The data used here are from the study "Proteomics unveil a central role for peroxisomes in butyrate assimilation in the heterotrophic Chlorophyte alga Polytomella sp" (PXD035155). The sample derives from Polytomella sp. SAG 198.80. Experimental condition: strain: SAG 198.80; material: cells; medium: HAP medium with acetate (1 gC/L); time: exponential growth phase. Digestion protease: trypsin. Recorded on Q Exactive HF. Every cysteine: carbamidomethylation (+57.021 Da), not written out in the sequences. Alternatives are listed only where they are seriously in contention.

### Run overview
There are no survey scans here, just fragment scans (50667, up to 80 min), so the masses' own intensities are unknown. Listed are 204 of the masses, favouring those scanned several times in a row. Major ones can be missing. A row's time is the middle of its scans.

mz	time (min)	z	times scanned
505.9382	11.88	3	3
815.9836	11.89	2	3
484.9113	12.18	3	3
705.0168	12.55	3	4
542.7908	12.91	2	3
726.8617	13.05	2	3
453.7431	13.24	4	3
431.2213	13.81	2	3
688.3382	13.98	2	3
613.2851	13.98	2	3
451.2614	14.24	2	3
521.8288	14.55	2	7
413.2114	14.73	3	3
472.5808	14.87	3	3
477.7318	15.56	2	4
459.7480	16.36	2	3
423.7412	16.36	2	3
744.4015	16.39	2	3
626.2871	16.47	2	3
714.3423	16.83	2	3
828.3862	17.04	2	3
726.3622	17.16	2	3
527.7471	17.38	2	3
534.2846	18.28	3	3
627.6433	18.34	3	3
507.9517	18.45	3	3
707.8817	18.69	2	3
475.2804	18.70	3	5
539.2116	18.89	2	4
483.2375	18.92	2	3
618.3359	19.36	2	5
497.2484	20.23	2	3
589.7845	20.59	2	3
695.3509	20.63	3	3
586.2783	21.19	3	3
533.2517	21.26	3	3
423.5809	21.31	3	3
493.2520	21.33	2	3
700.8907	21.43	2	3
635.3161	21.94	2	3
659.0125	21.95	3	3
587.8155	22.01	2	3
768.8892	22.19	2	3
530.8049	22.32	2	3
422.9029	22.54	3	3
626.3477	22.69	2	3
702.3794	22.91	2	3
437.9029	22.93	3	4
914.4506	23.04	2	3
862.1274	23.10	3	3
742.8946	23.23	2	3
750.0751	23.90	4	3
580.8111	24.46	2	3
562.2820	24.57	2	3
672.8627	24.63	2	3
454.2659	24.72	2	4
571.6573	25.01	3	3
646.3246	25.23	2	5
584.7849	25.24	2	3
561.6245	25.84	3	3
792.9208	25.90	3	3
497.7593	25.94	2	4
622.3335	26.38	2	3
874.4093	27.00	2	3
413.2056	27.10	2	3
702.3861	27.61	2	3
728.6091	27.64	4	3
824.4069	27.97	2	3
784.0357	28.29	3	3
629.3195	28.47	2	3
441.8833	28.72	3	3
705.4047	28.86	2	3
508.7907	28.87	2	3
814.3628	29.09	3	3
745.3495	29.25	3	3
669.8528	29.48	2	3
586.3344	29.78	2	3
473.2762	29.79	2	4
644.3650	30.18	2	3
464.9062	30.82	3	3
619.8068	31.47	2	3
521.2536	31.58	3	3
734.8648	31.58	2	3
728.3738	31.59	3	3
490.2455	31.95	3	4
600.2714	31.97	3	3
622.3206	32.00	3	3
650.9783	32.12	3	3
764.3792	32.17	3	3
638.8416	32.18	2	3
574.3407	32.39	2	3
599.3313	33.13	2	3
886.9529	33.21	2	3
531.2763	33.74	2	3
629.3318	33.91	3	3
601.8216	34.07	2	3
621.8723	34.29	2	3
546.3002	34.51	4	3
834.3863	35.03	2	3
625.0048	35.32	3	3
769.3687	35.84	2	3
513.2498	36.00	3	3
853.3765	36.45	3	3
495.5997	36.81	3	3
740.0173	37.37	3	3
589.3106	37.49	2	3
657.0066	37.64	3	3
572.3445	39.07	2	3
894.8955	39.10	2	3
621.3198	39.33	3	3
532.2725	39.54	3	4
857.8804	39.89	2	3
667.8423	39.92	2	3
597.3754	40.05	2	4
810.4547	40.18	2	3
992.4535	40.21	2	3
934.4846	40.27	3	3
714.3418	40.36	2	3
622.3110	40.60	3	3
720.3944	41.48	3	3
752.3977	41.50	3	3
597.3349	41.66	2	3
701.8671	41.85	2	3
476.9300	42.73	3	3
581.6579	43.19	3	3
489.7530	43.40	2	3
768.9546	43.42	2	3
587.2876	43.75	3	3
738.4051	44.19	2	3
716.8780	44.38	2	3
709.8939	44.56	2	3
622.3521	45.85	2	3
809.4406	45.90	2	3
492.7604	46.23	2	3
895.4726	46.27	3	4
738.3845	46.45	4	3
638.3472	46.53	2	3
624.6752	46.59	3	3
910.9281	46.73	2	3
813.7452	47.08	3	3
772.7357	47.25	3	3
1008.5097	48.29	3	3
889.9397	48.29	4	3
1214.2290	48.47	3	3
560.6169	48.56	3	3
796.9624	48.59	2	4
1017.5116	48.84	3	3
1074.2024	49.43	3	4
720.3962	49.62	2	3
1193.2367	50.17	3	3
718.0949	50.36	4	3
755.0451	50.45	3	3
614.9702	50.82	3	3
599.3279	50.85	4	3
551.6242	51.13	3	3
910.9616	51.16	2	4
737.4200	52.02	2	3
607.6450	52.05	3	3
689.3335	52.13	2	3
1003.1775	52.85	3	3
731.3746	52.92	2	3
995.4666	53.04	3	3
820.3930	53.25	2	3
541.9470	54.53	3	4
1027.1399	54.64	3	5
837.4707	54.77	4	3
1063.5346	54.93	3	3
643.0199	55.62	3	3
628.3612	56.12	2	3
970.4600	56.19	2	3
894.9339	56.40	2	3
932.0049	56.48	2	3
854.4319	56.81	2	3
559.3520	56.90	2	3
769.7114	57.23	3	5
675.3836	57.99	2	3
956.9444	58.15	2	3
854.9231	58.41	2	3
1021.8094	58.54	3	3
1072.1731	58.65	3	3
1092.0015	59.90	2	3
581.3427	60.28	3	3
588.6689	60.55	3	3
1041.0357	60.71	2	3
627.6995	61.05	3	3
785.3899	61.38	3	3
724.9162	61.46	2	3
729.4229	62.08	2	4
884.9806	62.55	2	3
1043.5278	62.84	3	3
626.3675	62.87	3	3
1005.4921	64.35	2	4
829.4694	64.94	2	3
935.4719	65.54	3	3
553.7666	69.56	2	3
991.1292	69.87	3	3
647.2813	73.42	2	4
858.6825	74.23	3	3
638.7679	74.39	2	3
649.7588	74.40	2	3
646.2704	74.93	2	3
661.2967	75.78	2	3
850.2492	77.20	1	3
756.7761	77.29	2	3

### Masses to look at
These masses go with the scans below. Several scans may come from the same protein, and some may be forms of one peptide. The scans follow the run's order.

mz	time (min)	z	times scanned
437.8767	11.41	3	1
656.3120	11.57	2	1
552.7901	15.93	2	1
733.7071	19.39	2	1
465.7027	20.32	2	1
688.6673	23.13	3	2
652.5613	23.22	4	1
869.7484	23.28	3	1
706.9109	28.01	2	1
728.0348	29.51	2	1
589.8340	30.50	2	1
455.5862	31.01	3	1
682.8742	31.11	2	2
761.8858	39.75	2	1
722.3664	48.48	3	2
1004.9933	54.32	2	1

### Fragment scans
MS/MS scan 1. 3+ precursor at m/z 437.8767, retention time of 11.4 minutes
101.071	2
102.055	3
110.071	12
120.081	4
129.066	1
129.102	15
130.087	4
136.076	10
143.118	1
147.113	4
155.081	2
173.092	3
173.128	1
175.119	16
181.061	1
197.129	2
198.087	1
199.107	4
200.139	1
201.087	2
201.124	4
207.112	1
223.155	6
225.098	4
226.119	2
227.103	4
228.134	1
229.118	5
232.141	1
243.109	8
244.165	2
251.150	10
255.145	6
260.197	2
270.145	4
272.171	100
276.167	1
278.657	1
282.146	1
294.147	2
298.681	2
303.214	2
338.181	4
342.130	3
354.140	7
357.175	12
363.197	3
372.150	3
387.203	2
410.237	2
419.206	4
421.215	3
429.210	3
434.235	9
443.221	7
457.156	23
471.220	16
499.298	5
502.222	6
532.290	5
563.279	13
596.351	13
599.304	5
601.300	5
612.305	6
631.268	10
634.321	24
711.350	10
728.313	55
Ranked matches:
- VEQNIPEDDPR (prob. 0.99)
Protein: H(+)-exporting diphosphatase (PPAR00522_LOCUS9440, A0A6U0VPJ2, Polytomella parva)
Peak assignments: 175.119 = y1, 272.171 = y2, 387.203 = y3, 502.222 = y4, 631.268 = y5, 728.313 = y6, 229.118 = b2, 357.175 = b3, 471.220 = b4, 255.145 = y2-NH3, 201.124 = a2, 443.221 = a4, 199.107 = internal PE-CO, 200.139 = internal NI-CO, 227.103 = internal PE, 228.134 = internal NI, 243.109 = internal QN, 342.130 = internal PED, 354.140 = internal EQN-H2O, 372.150 = internal EQN, 457.156 = internal PEDD, 101.071 = imm(Q), 102.055 = imm(E)

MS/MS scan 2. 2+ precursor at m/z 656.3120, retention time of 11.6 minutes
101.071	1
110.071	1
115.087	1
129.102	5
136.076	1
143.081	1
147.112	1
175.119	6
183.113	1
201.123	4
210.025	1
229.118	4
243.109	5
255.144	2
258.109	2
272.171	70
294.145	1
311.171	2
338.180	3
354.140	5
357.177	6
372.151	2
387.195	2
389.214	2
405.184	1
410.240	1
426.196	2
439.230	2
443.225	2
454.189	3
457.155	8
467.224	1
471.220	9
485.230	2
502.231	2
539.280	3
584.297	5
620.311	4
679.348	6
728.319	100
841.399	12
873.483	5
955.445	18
The same neutral mass as scan 1, in a different charge state and at about the same time. Shared peaks include scan 1's b2, b3, b4, y1, y2, y3, y4 and y6.
Ranked matches:
- VEQNIPEDDPR (prob. 0.99)
Protein: H(+)-exporting diphosphatase (PPAR00522_LOCUS9440, A0A6U0VPJ2, Polytomella parva)
Peak assignments: 175.119 = y1, 272.171 = y2, 387.195 = y3, 502.231 = y4, 728.319 = y6, 841.399 = y7, 955.445 = y8, 229.118 = b2, 357.177 = b3, 471.220 = b4, 584.297 = b5, 255.144 = y2-NH3, 454.189 = b4-NH3, 201.123 = a2, 443.225 = a4, 243.109 = internal QN, 258.109 = internal EQ, 354.140 = internal EQN-H2O, 372.151 = internal EQN, 457.155 = internal PEDD, 101.071 = imm(Q)

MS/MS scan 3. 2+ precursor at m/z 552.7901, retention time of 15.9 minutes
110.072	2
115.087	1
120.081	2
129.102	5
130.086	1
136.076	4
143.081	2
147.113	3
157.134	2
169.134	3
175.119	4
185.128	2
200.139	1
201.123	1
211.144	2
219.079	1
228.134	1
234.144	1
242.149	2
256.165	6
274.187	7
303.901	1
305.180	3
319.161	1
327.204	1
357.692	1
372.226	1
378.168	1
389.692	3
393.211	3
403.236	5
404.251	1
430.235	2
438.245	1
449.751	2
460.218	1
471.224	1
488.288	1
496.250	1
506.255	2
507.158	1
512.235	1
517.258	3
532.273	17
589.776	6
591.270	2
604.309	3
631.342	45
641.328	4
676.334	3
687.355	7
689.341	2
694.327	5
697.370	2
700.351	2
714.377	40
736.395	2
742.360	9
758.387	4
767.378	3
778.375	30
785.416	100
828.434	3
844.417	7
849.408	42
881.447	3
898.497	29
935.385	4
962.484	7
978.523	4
Ranked matches:
- AALAM[Oxidation]VEEVR (prob. 0.99)
Protein: H(+)-exporting diphosphatase (PPAR00522_LOCUS9440, A0A6U0VPJ2, Polytomella parva)
Peak assignments: 175.119 = y1, 274.187 = y2, 403.236 = y3, 532.273 = y4, 631.342 = y5, 778.375 = y6, 389.692 = y6++, 849.408 = y7, 143.081 = b2, 256.165 = b3, 327.204 = b4, 714.377 = y6-CH4SO, 357.692 = y6-CH4SO++, 785.416 = y7-CH4SO, 898.497 = y8-CH4SO, 115.087 = a2

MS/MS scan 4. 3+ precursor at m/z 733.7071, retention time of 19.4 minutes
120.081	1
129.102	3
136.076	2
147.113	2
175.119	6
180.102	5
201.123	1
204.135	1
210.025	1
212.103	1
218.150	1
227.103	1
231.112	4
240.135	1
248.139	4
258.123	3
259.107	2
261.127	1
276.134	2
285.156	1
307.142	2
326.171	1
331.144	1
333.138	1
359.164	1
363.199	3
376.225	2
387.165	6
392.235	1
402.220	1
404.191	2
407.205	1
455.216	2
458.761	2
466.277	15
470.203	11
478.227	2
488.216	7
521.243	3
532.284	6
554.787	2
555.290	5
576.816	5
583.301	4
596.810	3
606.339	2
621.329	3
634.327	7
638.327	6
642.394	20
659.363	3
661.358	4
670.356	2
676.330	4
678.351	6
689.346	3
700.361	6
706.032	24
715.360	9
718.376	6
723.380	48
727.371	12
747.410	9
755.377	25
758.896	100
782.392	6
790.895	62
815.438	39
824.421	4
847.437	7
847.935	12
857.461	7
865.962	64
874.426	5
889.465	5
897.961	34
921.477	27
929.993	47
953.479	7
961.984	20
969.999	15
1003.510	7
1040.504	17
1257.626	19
Ranked matches:
- QFQTIAGLM[Oxidation]EGTARPDYKR picked at isotope +1 (prob. 0.99)
Protein: H(+)-exporting diphosphatase (PPAR00522_LOCUS9440, A0A6U0VPJ2, Polytomella parva)
Peak assignments: 175.119 = y1, 466.277 = y3, 678.351 = y5, 532.284 = y9++, 596.810 = y10++, 755.377 = y13++, 790.895 = y14++, 847.437 = y15++, 897.961 = y16++, 961.984 = y17++, 276.134 = b2, 404.191 = b3, 723.380 = y13-CH4SO++, 758.896 = y14-CH4SO++, 815.438 = y15-CH4SO++, 865.962 = y16-CH4SO++, 929.993 = y17-CH4SO++, 953.479 = y17-NH3++, 258.123 = b2-H2O, 259.107 = b2-NH3, 387.165 = b3-NH3, 488.216 = b4-NH3, 248.139 = a2, 727.371 = parent-H2O+++, 120.081 = imm(F), 136.076 = imm(Y), 847.935 = y15++ isotope

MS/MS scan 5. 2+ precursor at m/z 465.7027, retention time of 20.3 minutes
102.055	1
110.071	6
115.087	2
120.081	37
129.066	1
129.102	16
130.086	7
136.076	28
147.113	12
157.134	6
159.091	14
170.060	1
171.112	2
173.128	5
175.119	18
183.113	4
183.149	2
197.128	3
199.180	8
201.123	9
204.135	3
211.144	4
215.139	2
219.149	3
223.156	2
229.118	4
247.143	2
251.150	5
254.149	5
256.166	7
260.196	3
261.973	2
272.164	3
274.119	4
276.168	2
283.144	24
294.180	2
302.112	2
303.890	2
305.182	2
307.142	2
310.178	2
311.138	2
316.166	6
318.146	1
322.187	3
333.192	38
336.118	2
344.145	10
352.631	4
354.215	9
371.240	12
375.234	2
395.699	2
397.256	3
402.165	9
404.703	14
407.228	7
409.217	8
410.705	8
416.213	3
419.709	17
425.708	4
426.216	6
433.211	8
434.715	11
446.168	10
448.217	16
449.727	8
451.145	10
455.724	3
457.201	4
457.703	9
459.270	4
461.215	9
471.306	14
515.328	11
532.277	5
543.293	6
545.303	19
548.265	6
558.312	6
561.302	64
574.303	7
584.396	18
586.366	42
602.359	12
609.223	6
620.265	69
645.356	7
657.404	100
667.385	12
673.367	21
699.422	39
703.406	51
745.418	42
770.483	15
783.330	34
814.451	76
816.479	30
Ranked matches:
- FYGDDWK (prob. 0.95)
Protein: H(+)-exporting diphosphatase (PPAR00522_LOCUS9440, A0A6U0VPJ2, Polytomella parva)
Peak assignments: 147.113 = y1, 333.192 = y2, 448.217 = y3, 620.265 = y5, 783.330 = y6, 311.138 = b2, 129.102 = y1-H2O, 130.086 = y1-NH3, 316.166 = y2-NH3, 283.144 = a2, 336.118 = internal YGD, 451.145 = internal YGDD, 120.081 = imm(F), 136.076 = imm(Y), 159.091 = imm(W)

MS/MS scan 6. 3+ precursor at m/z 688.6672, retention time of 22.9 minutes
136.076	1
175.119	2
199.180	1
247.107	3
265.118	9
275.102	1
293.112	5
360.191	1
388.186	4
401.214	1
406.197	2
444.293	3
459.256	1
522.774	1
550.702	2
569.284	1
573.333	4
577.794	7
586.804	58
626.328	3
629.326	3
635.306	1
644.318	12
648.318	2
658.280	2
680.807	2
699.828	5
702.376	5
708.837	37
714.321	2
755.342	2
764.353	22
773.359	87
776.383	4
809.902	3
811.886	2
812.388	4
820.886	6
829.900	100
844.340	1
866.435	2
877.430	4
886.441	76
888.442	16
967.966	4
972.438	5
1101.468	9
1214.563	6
Ranked matches:
- EYLLEEDQRGEEEVVAR (prob. 0.99)
Protein: H(+)-exporting diphosphatase (PPAR00522_LOCUS9440, A0A6U0VPJ2, Polytomella parva)
Peak assignments: 175.119 = y1, 444.293 = y4, 573.333 = y5, 702.376 = y6, 888.442 = y8, 522.774 = y9++, 586.804 = y10++, 644.318 = y11++, 708.837 = y12++, 773.359 = y13++, 829.900 = y14++, 886.441 = y15++, 967.966 = y16++, 293.112 = b2, 406.197 = b3, 648.318 = b5, 577.794 = y10-H2O++, 635.306 = y11-H2O++, 699.828 = y12-H2O++, 764.353 = y13-H2O++, 877.430 = y15-H2O++, 275.102 = b2-H2O, 388.186 = b3-H2O, 265.118 = a2, 136.076 = imm(Y)

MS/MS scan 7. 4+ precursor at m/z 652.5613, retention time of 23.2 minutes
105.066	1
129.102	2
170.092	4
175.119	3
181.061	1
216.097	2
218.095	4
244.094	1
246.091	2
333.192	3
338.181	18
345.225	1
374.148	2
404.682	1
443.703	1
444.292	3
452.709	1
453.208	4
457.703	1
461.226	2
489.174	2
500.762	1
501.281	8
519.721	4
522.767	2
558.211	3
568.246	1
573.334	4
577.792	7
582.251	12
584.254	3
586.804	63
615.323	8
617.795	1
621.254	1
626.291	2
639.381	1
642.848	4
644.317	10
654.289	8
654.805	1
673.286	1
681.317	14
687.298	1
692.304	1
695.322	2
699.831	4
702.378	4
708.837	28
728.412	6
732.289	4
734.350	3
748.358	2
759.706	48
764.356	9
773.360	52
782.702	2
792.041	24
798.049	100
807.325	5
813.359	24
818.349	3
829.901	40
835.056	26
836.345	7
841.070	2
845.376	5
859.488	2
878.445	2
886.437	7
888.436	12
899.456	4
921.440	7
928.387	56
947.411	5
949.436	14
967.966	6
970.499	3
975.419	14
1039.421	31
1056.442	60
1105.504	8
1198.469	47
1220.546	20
Compared with scan 6, the neutral mass is about 543.24 Da heavier. Recurring here: scan 6's y8, y10++, y11++, y12++, y13++, y14++, y15++ and y16++. Shifted by that mass: scan 6's b2 to 836.345 (b7 here), b3 to 949.436 (b8 here).
Ranked matches:
- SQN[Deamidated]GREYLLEEDQRGEEEVVAR (prob. 0.95)
Protein: H(+)-exporting diphosphatase (PPAR00522_LOCUS9440, A0A6U0VPJ2, Polytomella parva)
Peak assignments: 175.119 = y1, 345.225 = y3, 444.292 = y4, 573.334 = y5, 702.378 = y6, 888.436 = y8, 586.804 = y10++, 644.317 = y11++, 708.837 = y12++, 773.360 = y13++, 829.901 = y14++, 886.437 = y15++, 967.966 = y16++, 759.706 = y19+++, 798.049 = y20+++, 216.097 = b2, 673.286 = b6, 836.345 = b7, 949.436 = b8, 577.792 = y10-H2O++, 699.831 = y12-H2O++, 764.356 = y13-H2O++, 921.440 = a8, 244.094 = internal QN[Deamidated]

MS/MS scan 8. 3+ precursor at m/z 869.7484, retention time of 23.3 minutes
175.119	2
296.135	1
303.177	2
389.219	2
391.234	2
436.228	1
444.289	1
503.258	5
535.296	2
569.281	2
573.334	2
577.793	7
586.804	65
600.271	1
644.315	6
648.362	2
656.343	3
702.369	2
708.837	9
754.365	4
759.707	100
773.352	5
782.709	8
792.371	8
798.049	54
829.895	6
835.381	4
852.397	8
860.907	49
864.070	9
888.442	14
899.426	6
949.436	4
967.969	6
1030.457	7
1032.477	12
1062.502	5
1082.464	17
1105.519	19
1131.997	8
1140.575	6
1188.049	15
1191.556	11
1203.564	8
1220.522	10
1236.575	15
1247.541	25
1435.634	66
Same neutral mass as scan 7, in a different charge state and at about the same time. Recurring here: that scan's y10++, y11++, y12++, y13++, y14++, y16++, y19+++ and y20+++.
Ranked matches:
- SQN[Deamidated]GREYLLEEDQRGEEEVVAR (prob. 0.90)
Protein: H(+)-exporting diphosphatase (PPAR00522_LOCUS9440, A0A6U0VPJ2, Polytomella parva)
Peak assignments: 175.119 = y1, 444.289 = y4, 573.334 = y5, 702.369 = y6, 888.442 = y8, 586.804 = y10++, 644.315 = y11++, 708.837 = y12++, 773.352 = y13++, 829.895 = y14++, 967.969 = y16++, 1032.477 = y17++, 759.707 = y19+++, 798.049 = y20+++, 949.436 = b8, 1062.502 = b9, 1191.556 = b10, 1435.634 = b12, 1082.464 = b18++, 1131.997 = b19++, 577.793 = y10-H2O++, 1188.049 = y20-NH3++, 864.070 = parent-NH3+++

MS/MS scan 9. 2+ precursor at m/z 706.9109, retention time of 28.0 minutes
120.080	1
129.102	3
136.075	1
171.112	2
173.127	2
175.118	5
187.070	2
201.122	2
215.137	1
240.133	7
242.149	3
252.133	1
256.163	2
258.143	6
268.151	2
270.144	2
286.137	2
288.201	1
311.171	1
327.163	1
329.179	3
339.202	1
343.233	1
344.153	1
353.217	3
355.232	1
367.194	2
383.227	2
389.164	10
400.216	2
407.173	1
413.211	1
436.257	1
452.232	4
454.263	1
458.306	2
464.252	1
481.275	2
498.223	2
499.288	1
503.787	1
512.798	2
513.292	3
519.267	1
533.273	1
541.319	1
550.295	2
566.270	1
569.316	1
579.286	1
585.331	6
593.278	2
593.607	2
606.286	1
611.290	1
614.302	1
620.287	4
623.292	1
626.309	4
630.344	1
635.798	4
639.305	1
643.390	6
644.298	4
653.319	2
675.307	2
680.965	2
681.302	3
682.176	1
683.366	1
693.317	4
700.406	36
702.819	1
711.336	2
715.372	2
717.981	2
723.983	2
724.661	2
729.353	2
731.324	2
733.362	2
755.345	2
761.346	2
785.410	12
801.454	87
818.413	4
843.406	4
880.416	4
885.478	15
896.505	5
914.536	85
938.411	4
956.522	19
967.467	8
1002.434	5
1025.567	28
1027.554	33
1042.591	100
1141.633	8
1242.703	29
Ranked matches:
- VASIQLTGGQAVLR (prob. 0.99)
Protein: H(+)-exporting diphosphatase (PPAR00522_LOCUS9440, A0A6U0VPJ2, Polytomella parva)
Peak assignments: 175.118 = y1, 288.201 = y2, 458.306 = y4, 643.390 = y6, 700.406 = y7, 801.454 = y8, 914.536 = y9, 1042.591 = y10, 1242.703 = y12, 171.112 = b2, 258.143 = b3, 499.288 = b5, 1025.567 = y10-NH3, 512.798 = y10-H2O++, 513.292 = y10-NH3++, 240.133 = b3-H2O, 353.217 = b4-H2O, 481.275 = b5-H2O, 173.127 = internal SI-CO, 201.122 = internal SI, 215.137 = internal LT, 242.149 = internal IQ, 311.171 = internal SIQ-H2O, 329.179 = internal SIQ, 344.153 = internal TGGQ, 355.232 = internal IQL, 400.216 = internal ASIQ

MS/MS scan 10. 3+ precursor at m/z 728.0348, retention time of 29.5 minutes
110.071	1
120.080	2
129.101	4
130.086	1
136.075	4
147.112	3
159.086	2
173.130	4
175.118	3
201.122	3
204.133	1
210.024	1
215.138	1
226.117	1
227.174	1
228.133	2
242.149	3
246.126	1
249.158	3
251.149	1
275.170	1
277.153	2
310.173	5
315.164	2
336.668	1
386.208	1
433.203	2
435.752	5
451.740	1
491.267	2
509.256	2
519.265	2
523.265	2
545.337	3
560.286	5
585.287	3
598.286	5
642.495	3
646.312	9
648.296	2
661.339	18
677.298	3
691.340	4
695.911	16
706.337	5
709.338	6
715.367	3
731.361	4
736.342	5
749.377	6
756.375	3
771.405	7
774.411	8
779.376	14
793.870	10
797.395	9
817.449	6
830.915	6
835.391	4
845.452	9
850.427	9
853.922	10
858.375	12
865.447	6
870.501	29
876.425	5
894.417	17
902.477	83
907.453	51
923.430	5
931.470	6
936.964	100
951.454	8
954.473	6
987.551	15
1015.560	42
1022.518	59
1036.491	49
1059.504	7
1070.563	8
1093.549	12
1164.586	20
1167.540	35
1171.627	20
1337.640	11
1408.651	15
Ranked matches:
- RQFQTIAGLMEGTARPDYK (prob. 0.99)
Protein: H(+)-exporting diphosphatase (PPAR00522_LOCUS9440, A0A6U0VPJ2, Polytomella parva)
Peak assignments: 147.112 = y1, 310.173 = y2, 749.377 = y6, 850.427 = y7, 907.453 = y8, 1036.491 = y9, 1167.540 = y10, 1337.640 = y12, 560.286 = b4, 661.339 = b5, 774.411 = b6, 845.452 = b7, 902.477 = b8, 451.740 = b8++, 1015.560 = b9, 830.915 = b15++, 936.964 = b17++, 129.101 = y1-H2O, 130.086 = y1-NH3, 215.138 = internal TI, 242.149 = internal IAG, 386.208 = internal GTAR, 120.080 = imm(F), 136.075 = imm(Y)

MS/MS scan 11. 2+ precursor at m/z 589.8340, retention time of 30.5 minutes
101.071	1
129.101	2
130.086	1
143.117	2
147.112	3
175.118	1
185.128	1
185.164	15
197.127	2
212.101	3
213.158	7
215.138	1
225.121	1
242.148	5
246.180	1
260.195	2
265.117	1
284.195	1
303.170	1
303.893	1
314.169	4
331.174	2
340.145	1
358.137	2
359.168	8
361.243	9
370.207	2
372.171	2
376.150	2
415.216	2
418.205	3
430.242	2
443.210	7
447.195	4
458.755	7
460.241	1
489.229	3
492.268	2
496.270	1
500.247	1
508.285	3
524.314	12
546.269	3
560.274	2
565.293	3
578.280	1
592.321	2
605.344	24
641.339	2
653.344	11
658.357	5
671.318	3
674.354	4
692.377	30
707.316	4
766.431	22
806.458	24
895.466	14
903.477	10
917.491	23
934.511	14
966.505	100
Ranked matches:
- VIAEIEYTLK (prob. 0.99)
Protein: H(+)-exporting diphosphatase (PPAR00522_LOCUS9440, A0A6U0VPJ2, Polytomella parva)
Peak assignments: 147.112 = y1, 260.195 = y2, 361.243 = y3, 653.344 = y5, 766.431 = y6, 895.466 = y7, 966.505 = y8, 213.158 = b2, 284.195 = b3, 129.101 = y1-H2O, 130.086 = y1-NH3, 185.164 = a2, 185.128 = internal IA, 197.127 = internal TL-H2O, 215.138 = internal TL, 265.117 = internal YT, 314.169 = internal IAE, 372.171 = internal EIE, 443.210 = internal AEIE

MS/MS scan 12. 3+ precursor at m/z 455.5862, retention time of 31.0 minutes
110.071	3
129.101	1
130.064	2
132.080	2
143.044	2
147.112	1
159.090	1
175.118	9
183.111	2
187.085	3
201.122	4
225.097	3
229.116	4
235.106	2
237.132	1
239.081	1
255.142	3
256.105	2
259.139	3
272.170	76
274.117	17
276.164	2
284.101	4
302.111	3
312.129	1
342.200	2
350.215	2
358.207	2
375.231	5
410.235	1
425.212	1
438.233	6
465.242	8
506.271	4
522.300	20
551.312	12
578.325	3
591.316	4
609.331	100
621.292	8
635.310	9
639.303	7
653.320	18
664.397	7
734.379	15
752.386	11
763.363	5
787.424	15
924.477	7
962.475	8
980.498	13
Ranked matches:
- IDLVHSSILDPR (prob. 0.99)
Protein: H(+)-exporting diphosphatase (PPAR00522_LOCUS9440, A0A6U0VPJ2, Polytomella parva)
Peak assignments: 175.118 = y1, 272.170 = y2, 787.424 = y7, 924.477 = y8, 229.116 = b2, 342.200 = b3, 578.325 = b5, 752.386 = b7, 255.142 = y2-NH3, 734.379 = b7-H2O, 201.122 = a2, 312.129 = internal HSS, 350.215 = internal LVH, 425.212 = internal HSSI, 465.242 = internal DLVH, 110.071 = imm(H)

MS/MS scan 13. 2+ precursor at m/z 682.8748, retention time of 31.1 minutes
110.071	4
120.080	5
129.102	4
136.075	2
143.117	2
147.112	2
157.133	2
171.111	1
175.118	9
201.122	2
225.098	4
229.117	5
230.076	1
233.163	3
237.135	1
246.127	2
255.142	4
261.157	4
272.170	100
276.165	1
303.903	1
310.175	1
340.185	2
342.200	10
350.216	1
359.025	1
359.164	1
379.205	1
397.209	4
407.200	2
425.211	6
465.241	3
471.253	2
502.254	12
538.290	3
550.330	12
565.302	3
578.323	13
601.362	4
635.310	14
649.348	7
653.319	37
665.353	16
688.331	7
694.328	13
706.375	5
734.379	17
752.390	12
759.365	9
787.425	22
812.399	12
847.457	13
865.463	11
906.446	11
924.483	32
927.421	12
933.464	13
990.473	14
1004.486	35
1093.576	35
The same neutral mass as scan 12, in a different charge state and at about the same time. The peaks in common include that scan's b2, b3, b5, b7, y1, y2, y7 and y8.
Ranked matches:
- IDLVHSSILDPR (prob. 0.99)
Protein: H(+)-exporting diphosphatase (PPAR00522_LOCUS9440, A0A6U0VPJ2, Polytomella parva)
Peak assignments: 175.118 = y1, 272.170 = y2, 787.425 = y7, 924.483 = y8, 229.117 = b2, 342.200 = b3, 578.323 = b5, 665.353 = b6, 752.390 = b7, 1093.576 = b10, 255.142 = y2-NH3, 734.379 = b7-H2O, 847.457 = b8-H2O, 538.290 = b10-H2O++, 201.122 = a2, 550.330 = a5, 225.098 = internal HS, 237.135 = internal VH, 350.216 = internal LVH, 425.211 = internal HSSI, 465.241 = internal DLVH, 110.071 = imm(H)

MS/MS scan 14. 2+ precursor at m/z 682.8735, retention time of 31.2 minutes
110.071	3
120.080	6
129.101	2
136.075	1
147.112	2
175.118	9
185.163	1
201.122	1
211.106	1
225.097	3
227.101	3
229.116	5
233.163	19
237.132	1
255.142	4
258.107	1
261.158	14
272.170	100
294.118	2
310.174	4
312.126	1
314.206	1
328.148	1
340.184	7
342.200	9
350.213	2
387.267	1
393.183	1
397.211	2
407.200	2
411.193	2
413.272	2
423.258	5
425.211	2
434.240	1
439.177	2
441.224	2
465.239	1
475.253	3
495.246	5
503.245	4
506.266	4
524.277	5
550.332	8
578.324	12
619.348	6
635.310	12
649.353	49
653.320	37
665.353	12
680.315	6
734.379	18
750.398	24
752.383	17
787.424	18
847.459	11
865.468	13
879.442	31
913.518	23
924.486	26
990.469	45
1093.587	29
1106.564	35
The same precursor as scan 13 and at about the same time. The peaks in common include that scan's b5, b6, b7, b10, y1, y2, y7 and y8.
Ranked matches:
- IDLVHSSILDPR (prob. 0.99)
Protein: H(+)-exporting diphosphatase (PPAR00522_LOCUS9440, A0A6U0VPJ2, Polytomella parva)
Peak assignments: 175.118 = y1, 272.170 = y2, 787.424 = y7, 924.486 = y8, 229.116 = b2, 342.200 = b3, 578.324 = b5, 665.353 = b6, 752.383 = b7, 865.468 = b8, 1093.587 = b10, 255.142 = y2-NH3, 211.106 = b2-H2O, 423.258 = b4-H2O, 734.379 = b7-H2O, 847.459 = b8-H2O, 201.122 = a2, 314.206 = a3, 550.332 = a5, 225.097 = internal HS, 237.132 = internal VH, 294.118 = internal HSS-H2O, 312.126 = internal HSS, 350.213 = internal LVH, 411.193 = internal VHSS, 425.211 = internal HSSI, 465.239 = internal DLVH, 110.071 = imm(H)

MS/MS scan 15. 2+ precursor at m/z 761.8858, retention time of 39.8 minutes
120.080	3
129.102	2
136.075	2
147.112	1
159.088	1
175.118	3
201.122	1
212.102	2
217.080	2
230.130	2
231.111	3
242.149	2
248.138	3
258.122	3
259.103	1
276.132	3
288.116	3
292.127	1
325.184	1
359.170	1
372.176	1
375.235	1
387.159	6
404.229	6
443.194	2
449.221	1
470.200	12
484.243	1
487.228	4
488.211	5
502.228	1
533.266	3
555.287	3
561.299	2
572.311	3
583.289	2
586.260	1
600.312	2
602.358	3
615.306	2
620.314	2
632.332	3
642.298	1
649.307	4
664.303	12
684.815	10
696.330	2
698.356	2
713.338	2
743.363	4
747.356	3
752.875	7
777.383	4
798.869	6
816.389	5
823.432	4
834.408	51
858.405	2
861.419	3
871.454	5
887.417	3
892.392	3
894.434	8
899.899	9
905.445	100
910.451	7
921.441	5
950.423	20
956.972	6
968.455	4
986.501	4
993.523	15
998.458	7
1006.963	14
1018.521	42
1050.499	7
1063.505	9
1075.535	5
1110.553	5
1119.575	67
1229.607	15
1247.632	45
Ranked matches:
- QFQTIAGLMEGTAR (prob. 0.99)
Protein: H(+)-exporting diphosphatase (PPAR00522_LOCUS9440, A0A6U0VPJ2, Polytomella parva)
Peak assignments: 175.118 = y1, 533.266 = y5, 664.303 = y6, 777.383 = y7, 834.408 = y8, 905.445 = y9, 1018.521 = y10, 1119.575 = y11, 1247.632 = y12, 276.132 = b2, 258.122 = b2-H2O, 259.103 = b2-NH3, 387.159 = b3-NH3, 487.228 = b4-H2O, 488.211 = b4-NH3, 600.312 = b5-H2O, 248.138 = a2, 752.875 = parent-H2O++, 242.149 = internal IAG, 288.116 = internal EGT, 120.080 = imm(F)

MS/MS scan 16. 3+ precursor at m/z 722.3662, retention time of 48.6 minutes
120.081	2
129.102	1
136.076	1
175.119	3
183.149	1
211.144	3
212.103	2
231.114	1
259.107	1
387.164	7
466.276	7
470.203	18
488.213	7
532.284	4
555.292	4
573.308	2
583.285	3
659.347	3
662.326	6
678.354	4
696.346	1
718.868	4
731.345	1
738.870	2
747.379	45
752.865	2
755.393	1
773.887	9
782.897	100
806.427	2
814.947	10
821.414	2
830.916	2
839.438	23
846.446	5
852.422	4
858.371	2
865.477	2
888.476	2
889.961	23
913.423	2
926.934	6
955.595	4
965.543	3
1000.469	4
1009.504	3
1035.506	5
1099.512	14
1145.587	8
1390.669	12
Ranked matches:
- [Gln->pyro-Glu]-QFQTIAGLMEGTARPDYKR (prob. 0.99)
Protein: H(+)-exporting diphosphatase (PPAR00522_LOCUS9440, A0A6U0VPJ2, Polytomella parva)
Peak assignments: 175.119 = y1, 466.276 = y3, 678.354 = y5, 532.284 = y9++, 662.326 = y11++, 718.868 = y12++, 747.379 = y13++, 782.897 = y14++, 839.438 = y15++, 889.961 = y16++, 259.107 = b2, 387.164 = b3, 488.213 = b4, 738.870 = y13-NH3++, 773.887 = y14-H2O++, 470.203 = b4-H2O, 583.285 = b5-H2O, 231.114 = a2, 120.081 = imm(F), 136.076 = imm(Y)

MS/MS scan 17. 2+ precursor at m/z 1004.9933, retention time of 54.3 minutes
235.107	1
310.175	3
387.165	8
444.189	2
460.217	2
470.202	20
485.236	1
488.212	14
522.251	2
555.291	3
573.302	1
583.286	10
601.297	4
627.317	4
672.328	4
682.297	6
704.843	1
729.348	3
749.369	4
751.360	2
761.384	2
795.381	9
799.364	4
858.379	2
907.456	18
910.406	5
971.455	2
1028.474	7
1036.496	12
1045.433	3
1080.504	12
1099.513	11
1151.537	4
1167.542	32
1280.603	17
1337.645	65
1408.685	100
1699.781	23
Compared with scan 16, this peptide measures about 156.10 Da lighter. Shared peaks include scan 16's b3 and b4. Shifted by that mass, divided by the ion's charge: scan 16's y3 to 310.175 (y2 here), y5 to 522.251 (y4 here), y14++ to 704.843 (y13++ here), y15++ to 761.384 (y14++ here).
Ranked matches:
- [Gln->pyro-Glu]-QFQTIAGLMEGTARPDYK (prob. 0.99)
Protein: H(+)-exporting diphosphatase (PPAR00522_LOCUS9440, A0A6U0VPJ2, Polytomella parva)
Peak assignments: 310.175 = y2, 522.251 = y4, 907.456 = y8, 1036.496 = y9, 1167.542 = y10, 1280.603 = y11, 1337.645 = y12, 1408.685 = y13, 704.843 = y13++, 761.384 = y14++, 387.165 = b3, 488.212 = b4, 601.297 = b5, 672.328 = b6, 729.348 = b7, 1699.781 = b16, 470.202 = b4-H2O, 583.286 = b5-H2O, 460.217 = a4, 573.302 = a5

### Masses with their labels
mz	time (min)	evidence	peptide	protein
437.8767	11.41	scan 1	VEQNIPEDDPR	H(+)-exporting diphosphatase (A0A6U0VPJ2)
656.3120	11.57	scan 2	VEQNIPEDDPR	H(+)-exporting diphosphatase (A0A6U0VPJ2)
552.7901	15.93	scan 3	AALAM[Oxidation]VEEVR	H(+)-exporting diphosphatase (A0A6U0VPJ2)
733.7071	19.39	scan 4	QFQTIAGLM[Oxidation]EGTARPDYKR picked at isotope +1	H(+)-exporting diphosphatase (A0A6U0VPJ2)
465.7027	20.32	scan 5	FYGDDWK	H(+)-exporting diphosphatase (A0A6U0VPJ2)
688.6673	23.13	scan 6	EYLLEEDQRGEEEVVAR	H(+)-exporting diphosphatase (A0A6U0VPJ2)
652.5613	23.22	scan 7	SQN[Deamidated]GREYLLEEDQRGEEEVVAR	H(+)-exporting diphosphatase (A0A6U0VPJ2)
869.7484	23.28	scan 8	SQN[Deamidated]GREYLLEEDQRGEEEVVAR	H(+)-exporting diphosphatase (A0A6U0VPJ2)
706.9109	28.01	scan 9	VASIQLTGGQAVLR	H(+)-exporting diphosphatase (A0A6U0VPJ2)
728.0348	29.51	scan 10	RQFQTIAGLMEGTARPDYK	H(+)-exporting diphosphatase (A0A6U0VPJ2)
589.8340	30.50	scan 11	VIAEIEYTLK	H(+)-exporting diphosphatase (A0A6U0VPJ2)
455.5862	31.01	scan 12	IDLVHSSILDPR	H(+)-exporting diphosphatase (A0A6U0VPJ2)
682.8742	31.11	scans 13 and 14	IDLVHSSILDPR	H(+)-exporting diphosphatase (A0A6U0VPJ2)
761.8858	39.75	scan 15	QFQTIAGLMEGTAR	H(+)-exporting diphosphatase (A0A6U0VPJ2)
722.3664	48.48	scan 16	[Gln->pyro-Glu]-QFQTIAGLMEGTARPDYKR	H(+)-exporting diphosphatase (A0A6U0VPJ2)
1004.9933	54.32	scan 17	[Gln->pyro-Glu]-QFQTIAGLMEGTARPDYK	H(+)-exporting diphosphatase (A0A6U0VPJ2)

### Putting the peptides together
- Scans 1, 2, 3, 4, 5, 6, 7, 8, 9, 10, 11, 12, 13, 14, 15, 16 and 17: 12 peptides of H(+)-exporting diphosphatase (PPAR00522_LOCUS9440, A0A6U0VPJ2, Polytomella parva). These scans cover residues 49-84, 216-222, 263-273, 354-363, 570-581 and 607-636 of its 779 residues.